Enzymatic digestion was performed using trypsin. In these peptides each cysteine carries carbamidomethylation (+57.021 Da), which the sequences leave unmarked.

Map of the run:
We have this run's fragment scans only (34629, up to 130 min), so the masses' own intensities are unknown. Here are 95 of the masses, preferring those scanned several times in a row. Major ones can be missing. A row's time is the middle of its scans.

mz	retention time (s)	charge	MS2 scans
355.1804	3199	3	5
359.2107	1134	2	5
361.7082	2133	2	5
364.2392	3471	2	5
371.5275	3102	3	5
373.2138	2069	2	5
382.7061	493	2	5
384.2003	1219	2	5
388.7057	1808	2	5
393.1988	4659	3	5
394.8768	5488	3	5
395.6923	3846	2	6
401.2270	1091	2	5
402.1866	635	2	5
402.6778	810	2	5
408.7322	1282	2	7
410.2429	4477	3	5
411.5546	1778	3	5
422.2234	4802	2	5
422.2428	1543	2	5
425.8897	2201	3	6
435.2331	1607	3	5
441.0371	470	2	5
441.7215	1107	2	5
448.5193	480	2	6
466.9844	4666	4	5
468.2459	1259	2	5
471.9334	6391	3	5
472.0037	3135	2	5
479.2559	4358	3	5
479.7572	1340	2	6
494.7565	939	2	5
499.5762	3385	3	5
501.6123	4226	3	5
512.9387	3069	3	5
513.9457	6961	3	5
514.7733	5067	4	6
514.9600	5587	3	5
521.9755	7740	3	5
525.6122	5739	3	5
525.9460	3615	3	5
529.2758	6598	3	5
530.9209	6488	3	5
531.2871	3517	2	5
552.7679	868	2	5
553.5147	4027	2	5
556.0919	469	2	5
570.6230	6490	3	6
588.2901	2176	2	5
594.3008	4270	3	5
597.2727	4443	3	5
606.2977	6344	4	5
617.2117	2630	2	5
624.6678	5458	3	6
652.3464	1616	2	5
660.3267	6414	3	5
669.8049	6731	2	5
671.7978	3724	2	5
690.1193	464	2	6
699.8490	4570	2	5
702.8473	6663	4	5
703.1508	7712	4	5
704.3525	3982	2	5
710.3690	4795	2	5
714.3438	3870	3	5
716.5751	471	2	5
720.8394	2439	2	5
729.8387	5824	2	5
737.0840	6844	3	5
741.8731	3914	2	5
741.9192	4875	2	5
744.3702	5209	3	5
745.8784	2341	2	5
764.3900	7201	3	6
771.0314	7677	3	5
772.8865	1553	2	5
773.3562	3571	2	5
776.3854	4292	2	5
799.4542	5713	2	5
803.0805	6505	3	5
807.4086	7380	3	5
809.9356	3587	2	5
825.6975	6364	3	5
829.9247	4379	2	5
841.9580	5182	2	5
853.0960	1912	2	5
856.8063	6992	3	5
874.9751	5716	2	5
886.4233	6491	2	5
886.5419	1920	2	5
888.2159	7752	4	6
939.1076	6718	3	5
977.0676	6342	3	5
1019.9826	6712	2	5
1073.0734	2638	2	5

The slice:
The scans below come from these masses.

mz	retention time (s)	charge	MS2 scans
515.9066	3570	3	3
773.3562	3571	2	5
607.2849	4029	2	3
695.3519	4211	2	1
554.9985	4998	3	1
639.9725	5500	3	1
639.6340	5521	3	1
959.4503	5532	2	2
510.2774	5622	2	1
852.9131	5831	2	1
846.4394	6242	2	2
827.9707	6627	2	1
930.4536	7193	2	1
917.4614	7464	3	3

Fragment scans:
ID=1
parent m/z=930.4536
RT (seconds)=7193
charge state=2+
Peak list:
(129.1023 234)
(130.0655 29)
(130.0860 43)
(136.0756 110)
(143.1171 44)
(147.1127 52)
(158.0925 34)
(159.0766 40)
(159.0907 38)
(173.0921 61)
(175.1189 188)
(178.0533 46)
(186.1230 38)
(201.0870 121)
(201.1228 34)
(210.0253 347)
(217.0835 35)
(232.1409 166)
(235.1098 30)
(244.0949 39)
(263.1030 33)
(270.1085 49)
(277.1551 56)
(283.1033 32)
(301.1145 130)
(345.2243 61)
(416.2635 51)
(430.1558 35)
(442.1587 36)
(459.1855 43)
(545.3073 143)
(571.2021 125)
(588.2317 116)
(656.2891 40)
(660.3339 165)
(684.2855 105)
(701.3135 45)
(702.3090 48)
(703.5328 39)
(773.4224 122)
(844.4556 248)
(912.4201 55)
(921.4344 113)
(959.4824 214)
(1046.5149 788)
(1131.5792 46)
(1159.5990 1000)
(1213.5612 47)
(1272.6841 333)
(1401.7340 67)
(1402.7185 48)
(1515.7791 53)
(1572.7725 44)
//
Shortlist:
- ASEGNELLSDAIDEAIGR	confident, 99%
Peak annotations: 158.0925: y1-NH3 | 159.0766: b2 | 173.0921: internal EA-CO | 175.1189: y1 | 201.0870: internal EA | 201.1228: internal LS | 217.0835: internal SE | 232.1409: y2 | 244.0949: internal NE | 270.1085: b3-H2O | 283.1033: internal EGN-H2O | 301.1145: internal EGN | 345.2243: y3 | 416.2635: y4 | 430.1558: internal EGNE | 442.1587: b5-NH3 | 459.1855: b5 | 545.3073: y5 | 571.2021: b6-NH3 | 588.2317: b6 | 660.3339: y6 | 684.2855: b7-NH3 | 701.3135: b7 | 773.4224: y7 | 844.4556: y8 | 959.4824: y9 | 1046.5149: y10 | 1159.5990: y11 | 1272.6841: y12 | 1401.7340: y13 | 1515.7791: y14

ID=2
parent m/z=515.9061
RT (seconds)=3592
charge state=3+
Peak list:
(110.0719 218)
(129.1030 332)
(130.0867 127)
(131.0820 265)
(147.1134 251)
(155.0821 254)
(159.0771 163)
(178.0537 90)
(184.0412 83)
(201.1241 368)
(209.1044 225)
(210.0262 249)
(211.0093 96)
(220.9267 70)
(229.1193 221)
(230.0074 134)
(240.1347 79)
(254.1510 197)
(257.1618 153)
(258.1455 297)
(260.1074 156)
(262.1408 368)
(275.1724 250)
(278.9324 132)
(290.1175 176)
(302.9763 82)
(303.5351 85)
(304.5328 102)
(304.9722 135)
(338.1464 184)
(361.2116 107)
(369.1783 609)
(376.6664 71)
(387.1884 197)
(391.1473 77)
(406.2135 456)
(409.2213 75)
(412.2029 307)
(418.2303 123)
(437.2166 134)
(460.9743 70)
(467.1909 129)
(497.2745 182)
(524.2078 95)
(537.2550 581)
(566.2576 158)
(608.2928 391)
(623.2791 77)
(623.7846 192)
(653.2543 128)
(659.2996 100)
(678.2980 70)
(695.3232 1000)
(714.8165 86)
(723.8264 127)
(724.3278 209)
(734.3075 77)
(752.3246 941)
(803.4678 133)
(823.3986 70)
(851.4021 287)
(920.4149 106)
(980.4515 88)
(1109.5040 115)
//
Shortlist:
- VEAHEEGVSAMMQK	confident, 99%
Peak annotations: 110.0719: imm. H | 129.1030: y1-H2O | 130.0867: y1-NH3 | 131.0820: internal SA-CO | 147.1134: y1 | 159.0771: internal SA | 201.1241: a2 | 209.1044: internal AH | 229.1193: b2 | 257.1618: y2-H2O | 258.1455: y2-NH3 | 260.1074: internal MQ | 275.1724: y2 | 290.1175: internal SAM | 338.1464: internal EAH | 376.6664: b7²⁺ | 391.1473: internal MMQ | 406.2135: y3 | 409.2213: a4 | 437.2166: b4 | 467.1909: internal EAHE | 537.2550: y4 | 566.2576: b5 | 608.2928: y5 | 623.7846: y11²⁺ | 659.2996: y12²⁺ | 678.2980: y6-NH3 | 695.3232: y6 | 714.8165: y13-H2O²⁺ | 723.8264: y13²⁺ | 724.3278: a7 | 734.3075: b7-H2O | 752.3246: b7 | 920.4149: b9-H2O | 980.4515: y9 | 1109.5040: y10

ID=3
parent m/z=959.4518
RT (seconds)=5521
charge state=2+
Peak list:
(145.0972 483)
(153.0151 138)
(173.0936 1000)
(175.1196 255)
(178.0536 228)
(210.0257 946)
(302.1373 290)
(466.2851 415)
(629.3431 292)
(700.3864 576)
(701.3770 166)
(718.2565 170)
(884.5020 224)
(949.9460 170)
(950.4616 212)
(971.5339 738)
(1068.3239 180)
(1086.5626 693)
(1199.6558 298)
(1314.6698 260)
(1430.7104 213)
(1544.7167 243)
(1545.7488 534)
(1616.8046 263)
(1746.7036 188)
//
Shortlist:
- TAEADDDLDSAIAYYKR isolated at M+1	confident, 99%
Peak annotations: 145.0972: a2 | 173.0936: b2 | 175.1196: y1 | 302.1373: b3 | 466.2851: y3 | 629.3431: y4 | 700.3864: y5 | 718.2565: b7 | 884.5020: y7 | 949.9460: precursor-H2O²⁺ | 971.5339: y8 | 1086.5626: y9 | 1199.6558: y10 | 1314.6698: y11 | 1544.7167: y13

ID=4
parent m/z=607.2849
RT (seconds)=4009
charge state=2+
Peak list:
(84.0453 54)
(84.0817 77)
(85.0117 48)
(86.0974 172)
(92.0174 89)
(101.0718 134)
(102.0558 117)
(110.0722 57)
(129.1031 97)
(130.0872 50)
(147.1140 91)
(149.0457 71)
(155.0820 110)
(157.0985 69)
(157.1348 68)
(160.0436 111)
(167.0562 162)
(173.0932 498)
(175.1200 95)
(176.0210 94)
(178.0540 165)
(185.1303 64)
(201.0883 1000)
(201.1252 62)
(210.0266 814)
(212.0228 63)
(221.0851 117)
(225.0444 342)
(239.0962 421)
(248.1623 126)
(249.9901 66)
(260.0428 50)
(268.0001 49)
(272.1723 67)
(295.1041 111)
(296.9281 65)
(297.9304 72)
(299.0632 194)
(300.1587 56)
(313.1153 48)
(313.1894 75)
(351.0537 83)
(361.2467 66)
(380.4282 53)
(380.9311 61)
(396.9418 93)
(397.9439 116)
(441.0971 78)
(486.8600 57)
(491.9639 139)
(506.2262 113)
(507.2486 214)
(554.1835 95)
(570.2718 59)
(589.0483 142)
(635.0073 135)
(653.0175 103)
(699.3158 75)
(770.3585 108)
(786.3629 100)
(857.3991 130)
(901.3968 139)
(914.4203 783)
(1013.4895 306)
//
Shortlist:
- LAQMAETYMR	probable, 90%
Peak annotations: 84.0453: imm. E-H2O | 86.0974: imm. L/I | 101.0718: imm. Q | 102.0558: imm. E | 157.1348: a2 | 175.1200: y1 | 185.1303: b2 | 313.1894: b3 | 506.2262: y8-H2O²⁺ | 570.2718: y4 | 699.3158: y5 | 770.3585: y6 | 901.3968: y7

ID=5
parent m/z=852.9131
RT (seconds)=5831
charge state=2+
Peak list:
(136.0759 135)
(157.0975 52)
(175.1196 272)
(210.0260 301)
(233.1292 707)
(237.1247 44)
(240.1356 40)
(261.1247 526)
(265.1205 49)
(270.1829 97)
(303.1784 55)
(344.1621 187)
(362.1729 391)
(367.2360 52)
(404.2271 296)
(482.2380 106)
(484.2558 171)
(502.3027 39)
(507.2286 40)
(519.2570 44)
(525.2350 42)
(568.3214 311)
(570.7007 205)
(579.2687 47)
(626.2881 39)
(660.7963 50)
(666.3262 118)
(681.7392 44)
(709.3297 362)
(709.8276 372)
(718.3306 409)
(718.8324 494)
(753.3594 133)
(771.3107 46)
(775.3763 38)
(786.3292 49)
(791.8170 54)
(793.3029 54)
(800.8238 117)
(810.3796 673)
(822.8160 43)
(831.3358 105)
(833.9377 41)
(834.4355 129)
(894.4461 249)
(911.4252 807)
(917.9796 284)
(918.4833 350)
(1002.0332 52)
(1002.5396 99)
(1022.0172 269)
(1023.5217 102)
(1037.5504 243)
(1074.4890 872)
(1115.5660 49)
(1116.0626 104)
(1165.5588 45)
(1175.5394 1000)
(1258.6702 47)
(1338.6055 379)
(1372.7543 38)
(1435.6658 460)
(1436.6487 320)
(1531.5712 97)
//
Shortlist:
- VGLPYTYTGSFDTAGR	confident, 99%
Peak annotations: 136.0759: imm. Y | 157.0975: b2 | 175.1196: y1 | 233.1292: internal PY-CO | 237.1247: internal YT-CO | 261.1247: internal PY | 265.1205: internal YT | 270.1829: b3 | 303.1784: y3 | 344.1621: internal PYT-H2O | 362.1729: internal PYT | 367.2360: b4 | 404.2271: y4 | 519.2570: y5 | 525.2350: internal PYTY | 579.2687: y11-H2O²⁺ | 626.2881: internal PYTYT | 660.7963: y12-H2O²⁺ | 666.3262: y6 | 709.3297: y13-H2O²⁺ | 709.8276: y13-NH3²⁺ | 718.3306: y13²⁺ | 718.8324: y13²⁺ isotope | 753.3594: y7 | 810.3796: y8 | 911.4252: y9 | 1074.4890: y10 | 1175.5394: y11 | 1338.6055: y12 | 1435.6658: y13

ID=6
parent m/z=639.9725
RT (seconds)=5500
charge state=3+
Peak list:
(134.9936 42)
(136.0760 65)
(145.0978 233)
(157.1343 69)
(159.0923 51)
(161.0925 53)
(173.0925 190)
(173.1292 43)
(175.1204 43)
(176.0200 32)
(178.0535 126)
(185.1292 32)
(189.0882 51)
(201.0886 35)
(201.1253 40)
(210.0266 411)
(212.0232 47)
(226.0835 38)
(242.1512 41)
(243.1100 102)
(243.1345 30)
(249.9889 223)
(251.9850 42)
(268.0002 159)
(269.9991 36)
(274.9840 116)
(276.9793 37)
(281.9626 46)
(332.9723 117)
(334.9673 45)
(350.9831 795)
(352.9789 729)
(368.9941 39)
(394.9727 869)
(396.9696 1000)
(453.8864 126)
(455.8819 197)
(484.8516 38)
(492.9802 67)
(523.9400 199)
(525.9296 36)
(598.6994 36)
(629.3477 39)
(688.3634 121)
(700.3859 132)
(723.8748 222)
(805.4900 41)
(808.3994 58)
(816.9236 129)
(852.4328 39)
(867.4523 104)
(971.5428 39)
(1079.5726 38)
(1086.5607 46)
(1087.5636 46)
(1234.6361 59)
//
Shortlist:
- TAEADDDLDSAIAYYKR isolated at M+1	likely, 80%
- anything else	unlikely, 20%
Peak annotations: 136.0760: imm. Y | 145.0978: a2 | 173.0925: b2 | 175.1204: y1 | 629.3477: y4 | 700.3859: y5 | 808.3994: y14²⁺ | 971.5428: y8 | 1086.5607: y9 | 1087.5636: y9 isotope

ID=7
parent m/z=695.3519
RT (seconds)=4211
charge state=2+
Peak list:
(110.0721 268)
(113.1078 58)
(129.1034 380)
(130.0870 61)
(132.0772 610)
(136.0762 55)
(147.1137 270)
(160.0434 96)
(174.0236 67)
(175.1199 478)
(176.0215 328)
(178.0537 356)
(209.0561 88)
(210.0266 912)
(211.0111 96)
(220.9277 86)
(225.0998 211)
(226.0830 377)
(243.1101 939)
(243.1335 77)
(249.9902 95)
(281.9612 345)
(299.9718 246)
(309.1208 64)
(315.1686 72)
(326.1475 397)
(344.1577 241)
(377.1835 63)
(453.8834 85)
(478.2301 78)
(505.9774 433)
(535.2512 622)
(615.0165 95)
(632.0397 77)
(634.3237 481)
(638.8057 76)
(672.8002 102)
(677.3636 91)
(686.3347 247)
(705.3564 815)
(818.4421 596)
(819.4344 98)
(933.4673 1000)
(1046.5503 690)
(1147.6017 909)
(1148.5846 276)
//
Shortlist:
- NQTLDIAVGTSDR	confident, 99%
Peak annotations: 175.1199: y1 | 225.0998: b2-H2O | 226.0830: b2-NH3 | 243.1101: b2 | 326.1475: b3-H2O | 344.1577: b3 | 377.1835: y3 | 478.2301: y4 | 535.2512: y5 | 634.3237: y6 | 705.3564: y7 | 818.4421: y8 | 933.4673: y9 | 1046.5503: y10 | 1147.6017: y11

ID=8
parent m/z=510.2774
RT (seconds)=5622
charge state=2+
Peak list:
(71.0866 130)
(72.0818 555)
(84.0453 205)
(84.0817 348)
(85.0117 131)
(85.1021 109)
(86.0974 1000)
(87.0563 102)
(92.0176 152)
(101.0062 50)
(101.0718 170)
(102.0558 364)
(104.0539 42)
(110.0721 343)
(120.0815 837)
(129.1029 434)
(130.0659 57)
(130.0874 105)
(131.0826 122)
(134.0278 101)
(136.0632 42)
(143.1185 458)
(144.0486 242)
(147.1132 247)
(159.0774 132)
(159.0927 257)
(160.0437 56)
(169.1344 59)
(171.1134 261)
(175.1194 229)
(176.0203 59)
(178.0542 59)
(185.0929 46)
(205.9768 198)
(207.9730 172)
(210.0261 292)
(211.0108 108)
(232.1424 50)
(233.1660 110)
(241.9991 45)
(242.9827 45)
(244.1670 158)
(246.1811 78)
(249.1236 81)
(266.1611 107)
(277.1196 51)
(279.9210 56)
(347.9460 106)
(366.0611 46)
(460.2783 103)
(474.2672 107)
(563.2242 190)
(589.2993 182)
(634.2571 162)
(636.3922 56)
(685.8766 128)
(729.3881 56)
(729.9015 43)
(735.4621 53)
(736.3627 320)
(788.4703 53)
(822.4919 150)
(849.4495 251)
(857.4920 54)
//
Shortlist:
- AVLFDLEGR	likely, 80%
- anything else	unlikely, 20%
Peak annotations: 72.0818: imm. V | 84.0453: imm. E-H2O | 86.0974: imm. L/I | 102.0558: imm. E | 120.0815: imm. F | 143.1185: a2 | 171.1134: b2 | 175.1194: y1 | 232.1424: y2 | 474.2672: y4 | 589.2993: y5 | 736.3627: y6 | 849.4495: y7

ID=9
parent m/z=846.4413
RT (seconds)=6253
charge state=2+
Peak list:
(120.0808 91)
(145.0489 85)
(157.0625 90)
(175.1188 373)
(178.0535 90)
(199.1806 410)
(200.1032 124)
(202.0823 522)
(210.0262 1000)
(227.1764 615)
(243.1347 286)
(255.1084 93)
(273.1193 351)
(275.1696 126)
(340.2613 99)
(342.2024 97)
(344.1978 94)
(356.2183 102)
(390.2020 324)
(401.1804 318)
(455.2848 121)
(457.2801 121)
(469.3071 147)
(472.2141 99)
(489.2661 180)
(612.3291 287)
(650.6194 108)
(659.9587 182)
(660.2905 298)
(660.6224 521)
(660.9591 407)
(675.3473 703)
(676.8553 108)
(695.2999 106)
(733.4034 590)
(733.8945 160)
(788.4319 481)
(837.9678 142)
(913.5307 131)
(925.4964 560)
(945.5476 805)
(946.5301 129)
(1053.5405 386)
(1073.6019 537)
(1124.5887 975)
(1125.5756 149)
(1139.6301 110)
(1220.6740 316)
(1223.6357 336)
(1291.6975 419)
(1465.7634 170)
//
Shortlist:
- NSAQAFGAPFVLVDQK	confident, 99%
Peak annotations: 120.0808: imm. F | 202.0823: b2 | 255.1084: b3-H2O | 273.1193: b3 | 275.1696: y2 | 344.1978: internal PFV | 390.2020: y3 | 401.1804: b4 | 457.2801: internal PFVL | 472.2141: b5 | 489.2661: y4 | 945.5476: y8 | 1073.6019: y10 | 1220.6740: y11 | 1291.6975: y12
Probable co-eluting peptide: LILEVAQHLGENTVR/2 at m/z 846.48, with 175.1188: y1 | 227.1764: b2 | 340.2613: b3 | 675.3473: y6 | 788.4319: y7 | 1053.5405: y9 | 1124.5887: y10

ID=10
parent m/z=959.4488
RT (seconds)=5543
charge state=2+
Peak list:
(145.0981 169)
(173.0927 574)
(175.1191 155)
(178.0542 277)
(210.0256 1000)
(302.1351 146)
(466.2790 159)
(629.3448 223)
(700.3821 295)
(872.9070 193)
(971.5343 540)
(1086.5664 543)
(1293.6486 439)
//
Shortlist:
- TAEADDDLDSAIAYYKR isolated at M+1	confident, 99%
Peak annotations: 145.0981: a2 | 173.0927: b2 | 175.1191: y1 | 302.1351: b3 | 466.2790: y3 | 629.3448: y4 | 700.3821: y5 | 872.9070: y15²⁺ | 971.5343: y8 | 1086.5664: y9

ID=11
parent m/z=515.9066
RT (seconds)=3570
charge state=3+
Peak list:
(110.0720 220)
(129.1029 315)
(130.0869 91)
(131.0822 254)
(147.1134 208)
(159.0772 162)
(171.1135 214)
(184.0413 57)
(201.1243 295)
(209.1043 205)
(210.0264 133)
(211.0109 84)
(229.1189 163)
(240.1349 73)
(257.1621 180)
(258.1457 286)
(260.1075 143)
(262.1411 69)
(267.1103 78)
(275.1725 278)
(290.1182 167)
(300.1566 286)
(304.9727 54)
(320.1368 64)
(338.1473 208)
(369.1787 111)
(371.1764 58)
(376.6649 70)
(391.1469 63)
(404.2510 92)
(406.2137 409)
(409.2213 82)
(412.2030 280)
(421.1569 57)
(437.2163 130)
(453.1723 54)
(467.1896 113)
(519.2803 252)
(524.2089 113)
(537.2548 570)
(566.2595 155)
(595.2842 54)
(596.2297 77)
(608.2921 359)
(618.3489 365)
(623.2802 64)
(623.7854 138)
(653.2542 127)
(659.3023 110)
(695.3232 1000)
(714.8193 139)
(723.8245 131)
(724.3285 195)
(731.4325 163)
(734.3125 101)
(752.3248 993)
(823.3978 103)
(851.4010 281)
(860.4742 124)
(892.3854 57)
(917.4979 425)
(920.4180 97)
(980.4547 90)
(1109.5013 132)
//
Same precursor as scan 2 and at about the same time. Recurring here: that scan's y4, y5, y6, y9, y10, y11²⁺, y12²⁺ and y13²⁺.
Shortlist:
- VEAHEEGVSAMMQK	confident, 98%
Peak annotations: 110.0720: imm. H | 129.1029: y1-H2O | 130.0869: y1-NH3 | 131.0822: internal SA-CO | 147.1134: y1 | 159.0772: internal SA | 201.1243: a2 | 209.1043: internal AH | 229.1189: b2 | 257.1621: y2-H2O | 258.1457: y2-NH3 | 260.1075: internal MQ | 267.1103: internal HE | 275.1725: y2 | 290.1182: internal SAM | 300.1566: b3 | 320.1368: internal EAH-H2O | 338.1473: internal EAH | 376.6649: b7²⁺ | 391.1469: internal MMQ | 406.2137: y3 | 409.2213: a4 | 421.1569: internal SAMM | 437.2163: b4 | 453.1723: internal HEEG | 467.1896: internal EAHE | 537.2548: y4 | 566.2595: b5 | 608.2921: y5 | 623.7854: y11²⁺ | 659.3023: y12²⁺ | 695.3232: y6 | 714.8193: y13-H2O²⁺ | 723.8245: y13²⁺ | 724.3285: a7 | 734.3125: b7-H2O | 752.3248: b7 | 823.3978: a8 | 851.4010: b8 | 920.4180: b9-H2O | 980.4547: y9 | 1109.5013: y10

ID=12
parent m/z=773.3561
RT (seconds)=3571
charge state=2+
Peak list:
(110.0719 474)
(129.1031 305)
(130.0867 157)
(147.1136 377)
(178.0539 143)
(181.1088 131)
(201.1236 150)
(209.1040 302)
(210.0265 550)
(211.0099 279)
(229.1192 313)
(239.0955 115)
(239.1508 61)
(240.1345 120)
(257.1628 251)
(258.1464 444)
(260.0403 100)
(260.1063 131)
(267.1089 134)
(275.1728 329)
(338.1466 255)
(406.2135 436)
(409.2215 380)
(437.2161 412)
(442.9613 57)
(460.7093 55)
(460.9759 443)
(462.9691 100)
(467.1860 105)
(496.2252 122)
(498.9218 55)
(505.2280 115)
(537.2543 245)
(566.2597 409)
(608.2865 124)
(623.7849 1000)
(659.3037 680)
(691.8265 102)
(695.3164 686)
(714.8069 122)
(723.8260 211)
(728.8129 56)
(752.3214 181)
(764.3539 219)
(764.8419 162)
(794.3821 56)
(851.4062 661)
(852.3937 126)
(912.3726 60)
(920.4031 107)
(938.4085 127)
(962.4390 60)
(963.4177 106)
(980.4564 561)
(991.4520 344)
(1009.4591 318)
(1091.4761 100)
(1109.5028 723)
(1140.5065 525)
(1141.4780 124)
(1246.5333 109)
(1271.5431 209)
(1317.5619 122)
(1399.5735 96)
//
The same neutral mass as scan 11, at another charge and at about the same time. Recurring here: scan 11's y4, y5, y6, y9, y10, y11²⁺, y12²⁺ and y13²⁺.
Shortlist:
- VEAHEEGVSAMMQK	confident, 99%
Peak annotations: 110.0719: imm. H | 129.1031: y1-H2O | 130.0867: y1-NH3 | 147.1136: y1 | 181.1088: internal AH-CO | 201.1236: a2 | 209.1040: internal AH | 229.1192: b2 | 257.1628: y2-H2O | 258.1464: y2-NH3 | 260.1063: internal MQ | 267.1089: internal HE | 275.1728: y2 | 338.1466: internal EAH | 406.2135: y3 | 409.2215: a4 | 437.2161: b4 | 460.7093: b9-H2O²⁺ | 496.2252: b10-H2O²⁺ | 505.2280: b10²⁺ | 537.2543: y4 | 566.2597: b5 | 608.2865: y5 | 623.7849: y11²⁺ | 659.3037: y12²⁺ | 695.3164: y6 | 714.8069: y13-H2O²⁺ | 723.8260: y13²⁺ | 752.3214: b7 | 764.3539: precursor-H2O²⁺ | 764.8419: precursor-NH3²⁺ | 794.3821: y7 | 851.4062: b8 | 920.4031: b9-H2O | 962.4390: y9-H2O | 963.4177: y9-NH3 | 980.4564: y9 | 991.4520: b10-H2O | 1009.4591: b10 | 1091.4761: y10-H2O | 1109.5028: y10 | 1140.5065: b11 | 1271.5431: b12

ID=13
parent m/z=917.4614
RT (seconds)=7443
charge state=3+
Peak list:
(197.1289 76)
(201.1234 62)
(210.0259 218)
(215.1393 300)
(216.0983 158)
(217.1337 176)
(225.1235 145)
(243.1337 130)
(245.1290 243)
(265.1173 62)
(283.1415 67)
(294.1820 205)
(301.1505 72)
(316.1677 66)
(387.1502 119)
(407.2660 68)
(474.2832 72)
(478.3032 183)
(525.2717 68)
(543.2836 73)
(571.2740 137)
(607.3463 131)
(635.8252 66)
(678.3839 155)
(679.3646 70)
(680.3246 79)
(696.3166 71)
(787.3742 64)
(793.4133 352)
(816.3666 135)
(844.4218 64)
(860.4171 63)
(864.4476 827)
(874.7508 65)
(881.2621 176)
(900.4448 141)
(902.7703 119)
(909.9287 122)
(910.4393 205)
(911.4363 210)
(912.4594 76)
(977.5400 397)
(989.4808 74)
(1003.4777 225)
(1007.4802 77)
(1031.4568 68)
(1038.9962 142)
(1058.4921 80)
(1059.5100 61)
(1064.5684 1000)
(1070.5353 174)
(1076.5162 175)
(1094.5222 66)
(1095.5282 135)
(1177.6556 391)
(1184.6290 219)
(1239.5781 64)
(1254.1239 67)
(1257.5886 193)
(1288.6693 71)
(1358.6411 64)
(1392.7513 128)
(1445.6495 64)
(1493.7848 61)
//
Shortlist:
- ELDGKPGYFSYTSQLSIADAEALFK	confident, 99%
Peak annotations: 201.1234: internal LS | 215.1393: a2 | 216.0983: internal SQ | 225.1235: b2-H2O | 243.1337: b2 | 265.1173: internal YT | 294.1820: y2 | 301.1505: internal DGK | 387.1502: internal ADAE | 407.2660: y3 | 478.3032: y4 | 525.2717: b5-H2O | 543.2836: b5 | 607.3463: y5 | 678.3839: y6 | 680.3246: b7-NH3 | 787.3742: b14²⁺ | 793.4133: y7 | 860.4171: b8 | 864.4476: y8 | 911.4363: precursor-H2O³⁺ | 977.5400: y9 | 989.4808: b9-H2O | 1007.4802: b9 | 1064.5684: y10 | 1076.5162: b10-H2O | 1094.5222: b10 | 1095.5282: y20-H2O²⁺ | 1177.6556: y11 | 1239.5781: b11-H2O | 1257.5886: b11 | 1288.6693: y12-NH3 | 1358.6411: b12 | 1392.7513: y13 | 1445.6495: b13 | 1493.7848: y14

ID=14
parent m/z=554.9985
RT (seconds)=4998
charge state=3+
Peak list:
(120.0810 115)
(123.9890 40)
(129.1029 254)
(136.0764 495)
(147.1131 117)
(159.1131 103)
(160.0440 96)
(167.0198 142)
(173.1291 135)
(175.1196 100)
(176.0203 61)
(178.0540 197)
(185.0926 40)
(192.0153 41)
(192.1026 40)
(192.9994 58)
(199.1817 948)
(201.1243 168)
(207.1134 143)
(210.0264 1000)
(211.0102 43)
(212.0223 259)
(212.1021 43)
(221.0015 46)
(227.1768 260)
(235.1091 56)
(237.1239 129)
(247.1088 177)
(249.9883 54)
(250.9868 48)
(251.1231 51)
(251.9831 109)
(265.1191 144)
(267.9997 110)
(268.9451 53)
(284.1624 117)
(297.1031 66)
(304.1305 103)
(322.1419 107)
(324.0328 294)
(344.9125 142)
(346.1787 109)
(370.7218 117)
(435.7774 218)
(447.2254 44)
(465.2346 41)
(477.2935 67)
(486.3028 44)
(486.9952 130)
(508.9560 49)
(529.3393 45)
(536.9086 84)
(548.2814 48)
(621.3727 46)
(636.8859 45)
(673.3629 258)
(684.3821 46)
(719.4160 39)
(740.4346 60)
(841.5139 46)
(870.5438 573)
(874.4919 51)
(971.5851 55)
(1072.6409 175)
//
Shortlist:
- LIYTVTTPVSQIAKK isolated at M+1	likely, 80%
- anything else	unlikely, 20%
Peak annotations: 129.1029: y1-H2O | 136.0764: imm. Y | 147.1131: y1 | 199.1817: a2 | 227.1768: b2 | 284.1624: internal PVS | 435.7774: y8²⁺ | 465.2346: internal YTVT | 477.2935: y9-H2O²⁺ | 486.3028: y9²⁺ | 636.8859: y12²⁺ | 870.5438: y8 | 971.5851: y9 | 1072.6409: y10

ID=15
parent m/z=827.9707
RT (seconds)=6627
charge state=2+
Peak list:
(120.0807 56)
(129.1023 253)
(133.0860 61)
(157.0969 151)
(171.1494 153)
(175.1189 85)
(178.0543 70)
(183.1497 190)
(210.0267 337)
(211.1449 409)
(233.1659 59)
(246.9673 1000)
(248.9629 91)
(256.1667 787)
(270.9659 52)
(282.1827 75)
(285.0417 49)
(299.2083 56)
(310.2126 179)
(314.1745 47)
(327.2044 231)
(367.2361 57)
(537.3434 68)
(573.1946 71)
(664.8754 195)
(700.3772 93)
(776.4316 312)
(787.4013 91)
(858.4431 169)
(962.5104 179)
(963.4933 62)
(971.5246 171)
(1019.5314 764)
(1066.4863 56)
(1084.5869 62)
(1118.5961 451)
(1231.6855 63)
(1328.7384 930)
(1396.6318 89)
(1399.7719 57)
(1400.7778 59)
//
Shortlist:
- GVVAPIVGWGTTVVSGR	confident, 99%
Peak annotations: 129.1023: a2 | 157.0969: b2 | 175.1189: y1 | 183.1497: internal PI-CO | 211.1449: internal PI | 256.1667: b3 | 282.1827: internal API | 299.2083: a4 | 310.2126: internal PIV | 327.2044: b4 | 367.2361: internal VVAP | 537.3434: b6 | 664.8754: y13²⁺ | 776.4316: y8 | 962.5104: y9 | 1019.5314: y10 | 1118.5961: y11 | 1231.6855: y12 | 1328.7384: y13 | 1399.7719: y14 | 1400.7778: y14 isotope

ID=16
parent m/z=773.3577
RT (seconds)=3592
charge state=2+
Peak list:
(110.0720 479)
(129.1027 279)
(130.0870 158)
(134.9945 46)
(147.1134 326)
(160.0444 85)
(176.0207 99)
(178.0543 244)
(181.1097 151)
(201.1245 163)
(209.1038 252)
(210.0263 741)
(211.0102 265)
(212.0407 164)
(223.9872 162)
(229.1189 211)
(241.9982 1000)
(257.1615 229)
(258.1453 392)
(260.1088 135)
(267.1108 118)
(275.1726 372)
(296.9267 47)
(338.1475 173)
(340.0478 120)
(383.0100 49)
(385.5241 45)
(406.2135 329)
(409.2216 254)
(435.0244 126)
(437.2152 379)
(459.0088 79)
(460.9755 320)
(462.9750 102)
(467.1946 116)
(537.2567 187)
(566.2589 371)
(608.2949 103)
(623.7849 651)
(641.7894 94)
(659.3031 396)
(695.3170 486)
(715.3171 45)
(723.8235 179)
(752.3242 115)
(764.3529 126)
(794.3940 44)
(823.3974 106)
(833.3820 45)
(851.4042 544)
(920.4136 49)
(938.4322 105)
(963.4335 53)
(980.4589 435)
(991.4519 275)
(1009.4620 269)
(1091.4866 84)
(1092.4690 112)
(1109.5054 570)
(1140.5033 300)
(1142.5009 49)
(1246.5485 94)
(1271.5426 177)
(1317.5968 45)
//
Same neutral mass as scan 11, at another charge and at about the same time. The peaks in common include that scan's y3, y4, y5, y9, y10, y11²⁺, y12²⁺ and y13²⁺.
Shortlist:
- VEAHEEGVSAMMQK	confident, 99%
Peak annotations: 110.0720: imm. H | 129.1027: y1-H2O | 130.0870: y1-NH3 | 147.1134: y1 | 181.1097: internal AH-CO | 201.1245: a2 | 209.1038: internal AH | 229.1189: b2 | 257.1615: y2-H2O | 258.1453: y2-NH3 | 260.1088: internal MQ | 267.1108: internal HE | 275.1726: y2 | 338.1475: internal EAH | 406.2135: y3 | 409.2216: a4 | 437.2152: b4 | 537.2567: y4 | 566.2589: b5 | 608.2949: y5 | 623.7849: y11²⁺ | 659.3031: y12²⁺ | 715.3171: y13-NH3²⁺ | 723.8235: y13²⁺ | 752.3242: b7 | 764.3529: precursor-H2O²⁺ | 794.3940: y7 | 833.3820: b8-H2O | 920.4136: b9-H2O | 938.4322: b9 | 963.4335: y9-NH3 | 980.4589: y9 | 991.4519: b10-H2O | 1009.4620: b10 | 1091.4866: y10-H2O | 1092.4690: y10-NH3 | 1109.5054: y10 | 1140.5033: b11 | 1271.5426: b12 | 1317.5968: y12

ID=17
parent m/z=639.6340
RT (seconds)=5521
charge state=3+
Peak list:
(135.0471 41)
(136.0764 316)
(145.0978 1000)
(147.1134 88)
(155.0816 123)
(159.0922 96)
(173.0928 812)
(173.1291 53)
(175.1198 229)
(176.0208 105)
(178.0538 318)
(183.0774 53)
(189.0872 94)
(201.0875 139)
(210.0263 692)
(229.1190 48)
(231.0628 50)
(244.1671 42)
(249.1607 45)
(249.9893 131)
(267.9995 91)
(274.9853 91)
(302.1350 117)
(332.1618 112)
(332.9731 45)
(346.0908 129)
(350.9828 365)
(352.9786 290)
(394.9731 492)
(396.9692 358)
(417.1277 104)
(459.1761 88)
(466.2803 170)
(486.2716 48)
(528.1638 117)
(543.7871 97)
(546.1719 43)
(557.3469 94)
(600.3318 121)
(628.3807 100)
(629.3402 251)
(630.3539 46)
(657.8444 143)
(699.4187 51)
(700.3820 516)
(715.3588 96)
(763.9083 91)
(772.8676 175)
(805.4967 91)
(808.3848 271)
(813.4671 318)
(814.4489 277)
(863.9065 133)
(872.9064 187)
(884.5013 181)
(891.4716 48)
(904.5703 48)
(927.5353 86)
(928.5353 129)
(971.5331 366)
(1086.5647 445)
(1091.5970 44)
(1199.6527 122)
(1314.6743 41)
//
Shortlist:
- TAEADDDLDSAIAYYKR	confident, 99%
Peak annotations: 136.0764: imm. Y | 145.0978: a2 | 155.0816: b2-H2O | 173.0928: b2 | 175.1198: y1 | 183.0774: internal AE-H2O | 201.0875: internal AE | 229.1190: internal DL | 231.0628: internal DD | 302.1350: b3 | 346.0908: internal DDD | 417.1277: internal ADDD | 459.1761: internal DDDL | 466.2803: y3 | 486.2716: y8²⁺ | 543.7871: y9²⁺ | 600.3318: y10²⁺ | 629.3402: y4 | 657.8444: y11²⁺ | 700.3820: y5 | 715.3588: y12²⁺ | 772.8676: y13²⁺ | 808.3848: y14²⁺ | 813.4671: y6 | 863.9065: y15-H2O²⁺ | 872.9064: y15²⁺ | 884.5013: y7 | 971.5331: y8 | 1086.5647: y9 | 1199.6527: y10 | 1314.6743: y11

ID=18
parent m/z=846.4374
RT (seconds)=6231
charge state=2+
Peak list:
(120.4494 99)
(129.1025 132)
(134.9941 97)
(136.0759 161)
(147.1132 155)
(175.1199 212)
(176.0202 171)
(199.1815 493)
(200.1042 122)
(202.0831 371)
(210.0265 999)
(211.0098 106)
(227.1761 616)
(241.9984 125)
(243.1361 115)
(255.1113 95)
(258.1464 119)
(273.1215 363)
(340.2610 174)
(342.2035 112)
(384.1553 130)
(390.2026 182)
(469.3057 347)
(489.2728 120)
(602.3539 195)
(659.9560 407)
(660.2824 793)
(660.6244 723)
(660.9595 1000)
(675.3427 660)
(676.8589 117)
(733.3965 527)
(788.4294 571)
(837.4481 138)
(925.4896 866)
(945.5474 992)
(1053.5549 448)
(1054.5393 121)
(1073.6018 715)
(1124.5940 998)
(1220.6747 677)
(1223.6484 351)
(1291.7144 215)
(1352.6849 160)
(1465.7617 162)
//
Same precursor as scan 9 and at about the same time. The peaks in common include that scan's b2, b3, y3, y4, y8, y10, y11 and y12.
Shortlist:
- NSAQAFGAPFVLVDQK	confident, 99%
Peak annotations: 129.1025: y1-H2O | 147.1132: y1 | 202.0831: b2 | 255.1113: b3-H2O | 258.1464: y2-NH3 | 273.1215: b3 | 384.1553: b4-NH3 | 390.2026: y3 | 489.2728: y4 | 602.3539: y5 | 837.4481: precursor-H2O²⁺ | 945.5474: y8 | 1073.6018: y10 | 1220.6747: y11 | 1291.7144: y12
Probable co-eluting peptide: LILEVAQHLGENTVR/2 at m/z 846.48, with 175.1199: y1 | 227.1761: b2 | 340.2610: b3 | 469.3057: b4 | 675.3427: y6 | 788.4294: y7 | 925.4896: y8 | 1053.5549: y9 | 1124.5940: y10

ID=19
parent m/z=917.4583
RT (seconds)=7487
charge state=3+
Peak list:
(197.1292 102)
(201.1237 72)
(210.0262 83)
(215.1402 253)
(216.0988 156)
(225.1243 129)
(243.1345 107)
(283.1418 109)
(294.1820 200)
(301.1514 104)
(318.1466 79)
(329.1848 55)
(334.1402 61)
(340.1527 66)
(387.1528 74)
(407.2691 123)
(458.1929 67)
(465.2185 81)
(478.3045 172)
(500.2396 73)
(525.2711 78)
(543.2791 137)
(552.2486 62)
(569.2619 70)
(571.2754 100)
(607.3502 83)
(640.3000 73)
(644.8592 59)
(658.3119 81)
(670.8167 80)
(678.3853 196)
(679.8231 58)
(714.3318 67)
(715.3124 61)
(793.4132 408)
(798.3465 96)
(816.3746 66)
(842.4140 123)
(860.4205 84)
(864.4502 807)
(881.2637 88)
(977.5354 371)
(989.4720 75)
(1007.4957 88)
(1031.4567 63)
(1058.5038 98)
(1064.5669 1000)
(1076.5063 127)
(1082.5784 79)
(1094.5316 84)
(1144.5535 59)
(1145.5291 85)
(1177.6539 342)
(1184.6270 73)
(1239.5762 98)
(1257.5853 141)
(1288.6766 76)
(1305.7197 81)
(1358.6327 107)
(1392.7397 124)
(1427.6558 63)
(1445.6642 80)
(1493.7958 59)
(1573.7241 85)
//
The same precursor as scan 13. Recurring here: scan 13's y6, y7, y8, y9, y10, y11, y13 and y14.
Shortlist:
- ELDGKPGYFSYTSQLSIADAEALFK	confident, 99%
Peak annotations: 201.1237: internal LS | 215.1402: a2 | 216.0988: internal SQ | 225.1243: b2-H2O | 243.1345: b2 | 294.1820: y2 | 301.1514: internal DGK | 318.1466: internal PGY | 329.1848: internal SQL | 340.1527: b3-H2O | 387.1528: internal ADAE | 407.2691: y3 | 465.2185: internal PGYF | 478.3045: y4 | 525.2711: b5-H2O | 543.2791: b5 | 552.2486: internal PGYFS | 607.3502: y5 | 670.8167: b12-H2O²⁺ | 678.3853: y6 | 679.8231: b12²⁺ | 714.3318: b13-H2O²⁺ | 715.3124: internal PGYFSY | 793.4132: y7 | 842.4140: b8-H2O | 860.4205: b8 | 864.4502: y8 | 977.5354: y9 | 989.4720: b9-H2O | 1007.4957: b9 | 1064.5669: y10 | 1076.5063: b10-H2O | 1177.6539: y11 | 1239.5762: b11-H2O | 1257.5853: b11 | 1288.6766: y12-NH3 | 1305.7197: y12 | 1358.6327: b12 | 1392.7397: y13 | 1427.6558: b13-H2O | 1445.6642: b13 | 1493.7958: y14 | 1573.7241: b14

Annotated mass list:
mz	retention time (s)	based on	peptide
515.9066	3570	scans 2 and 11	VEAHEEGVSAMMQK
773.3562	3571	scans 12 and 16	VEAHEEGVSAMMQK
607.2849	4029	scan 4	LAQMAETYMR
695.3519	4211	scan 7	NQTLDIAVGTSDR
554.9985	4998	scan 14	LIYTVTTPVSQIAKK isolated at M+1 (uncertain)
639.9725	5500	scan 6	TAEADDDLDSAIAYYKR isolated at M+1 (uncertain)
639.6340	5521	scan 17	TAEADDDLDSAIAYYKR
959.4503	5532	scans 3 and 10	TAEADDDLDSAIAYYKR isolated at M+1
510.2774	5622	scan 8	AVLFDLEGR (uncertain)
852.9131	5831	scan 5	VGLPYTYTGSFDTAGR
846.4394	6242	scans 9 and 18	NSAQAFGAPFVLVDQK
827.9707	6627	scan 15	GVVAPIVGWGTTVVSGR
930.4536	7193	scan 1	ASEGNELLSDAIDEAIGR
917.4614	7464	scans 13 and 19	ELDGKPGYFSYTSQLSIADAEALFK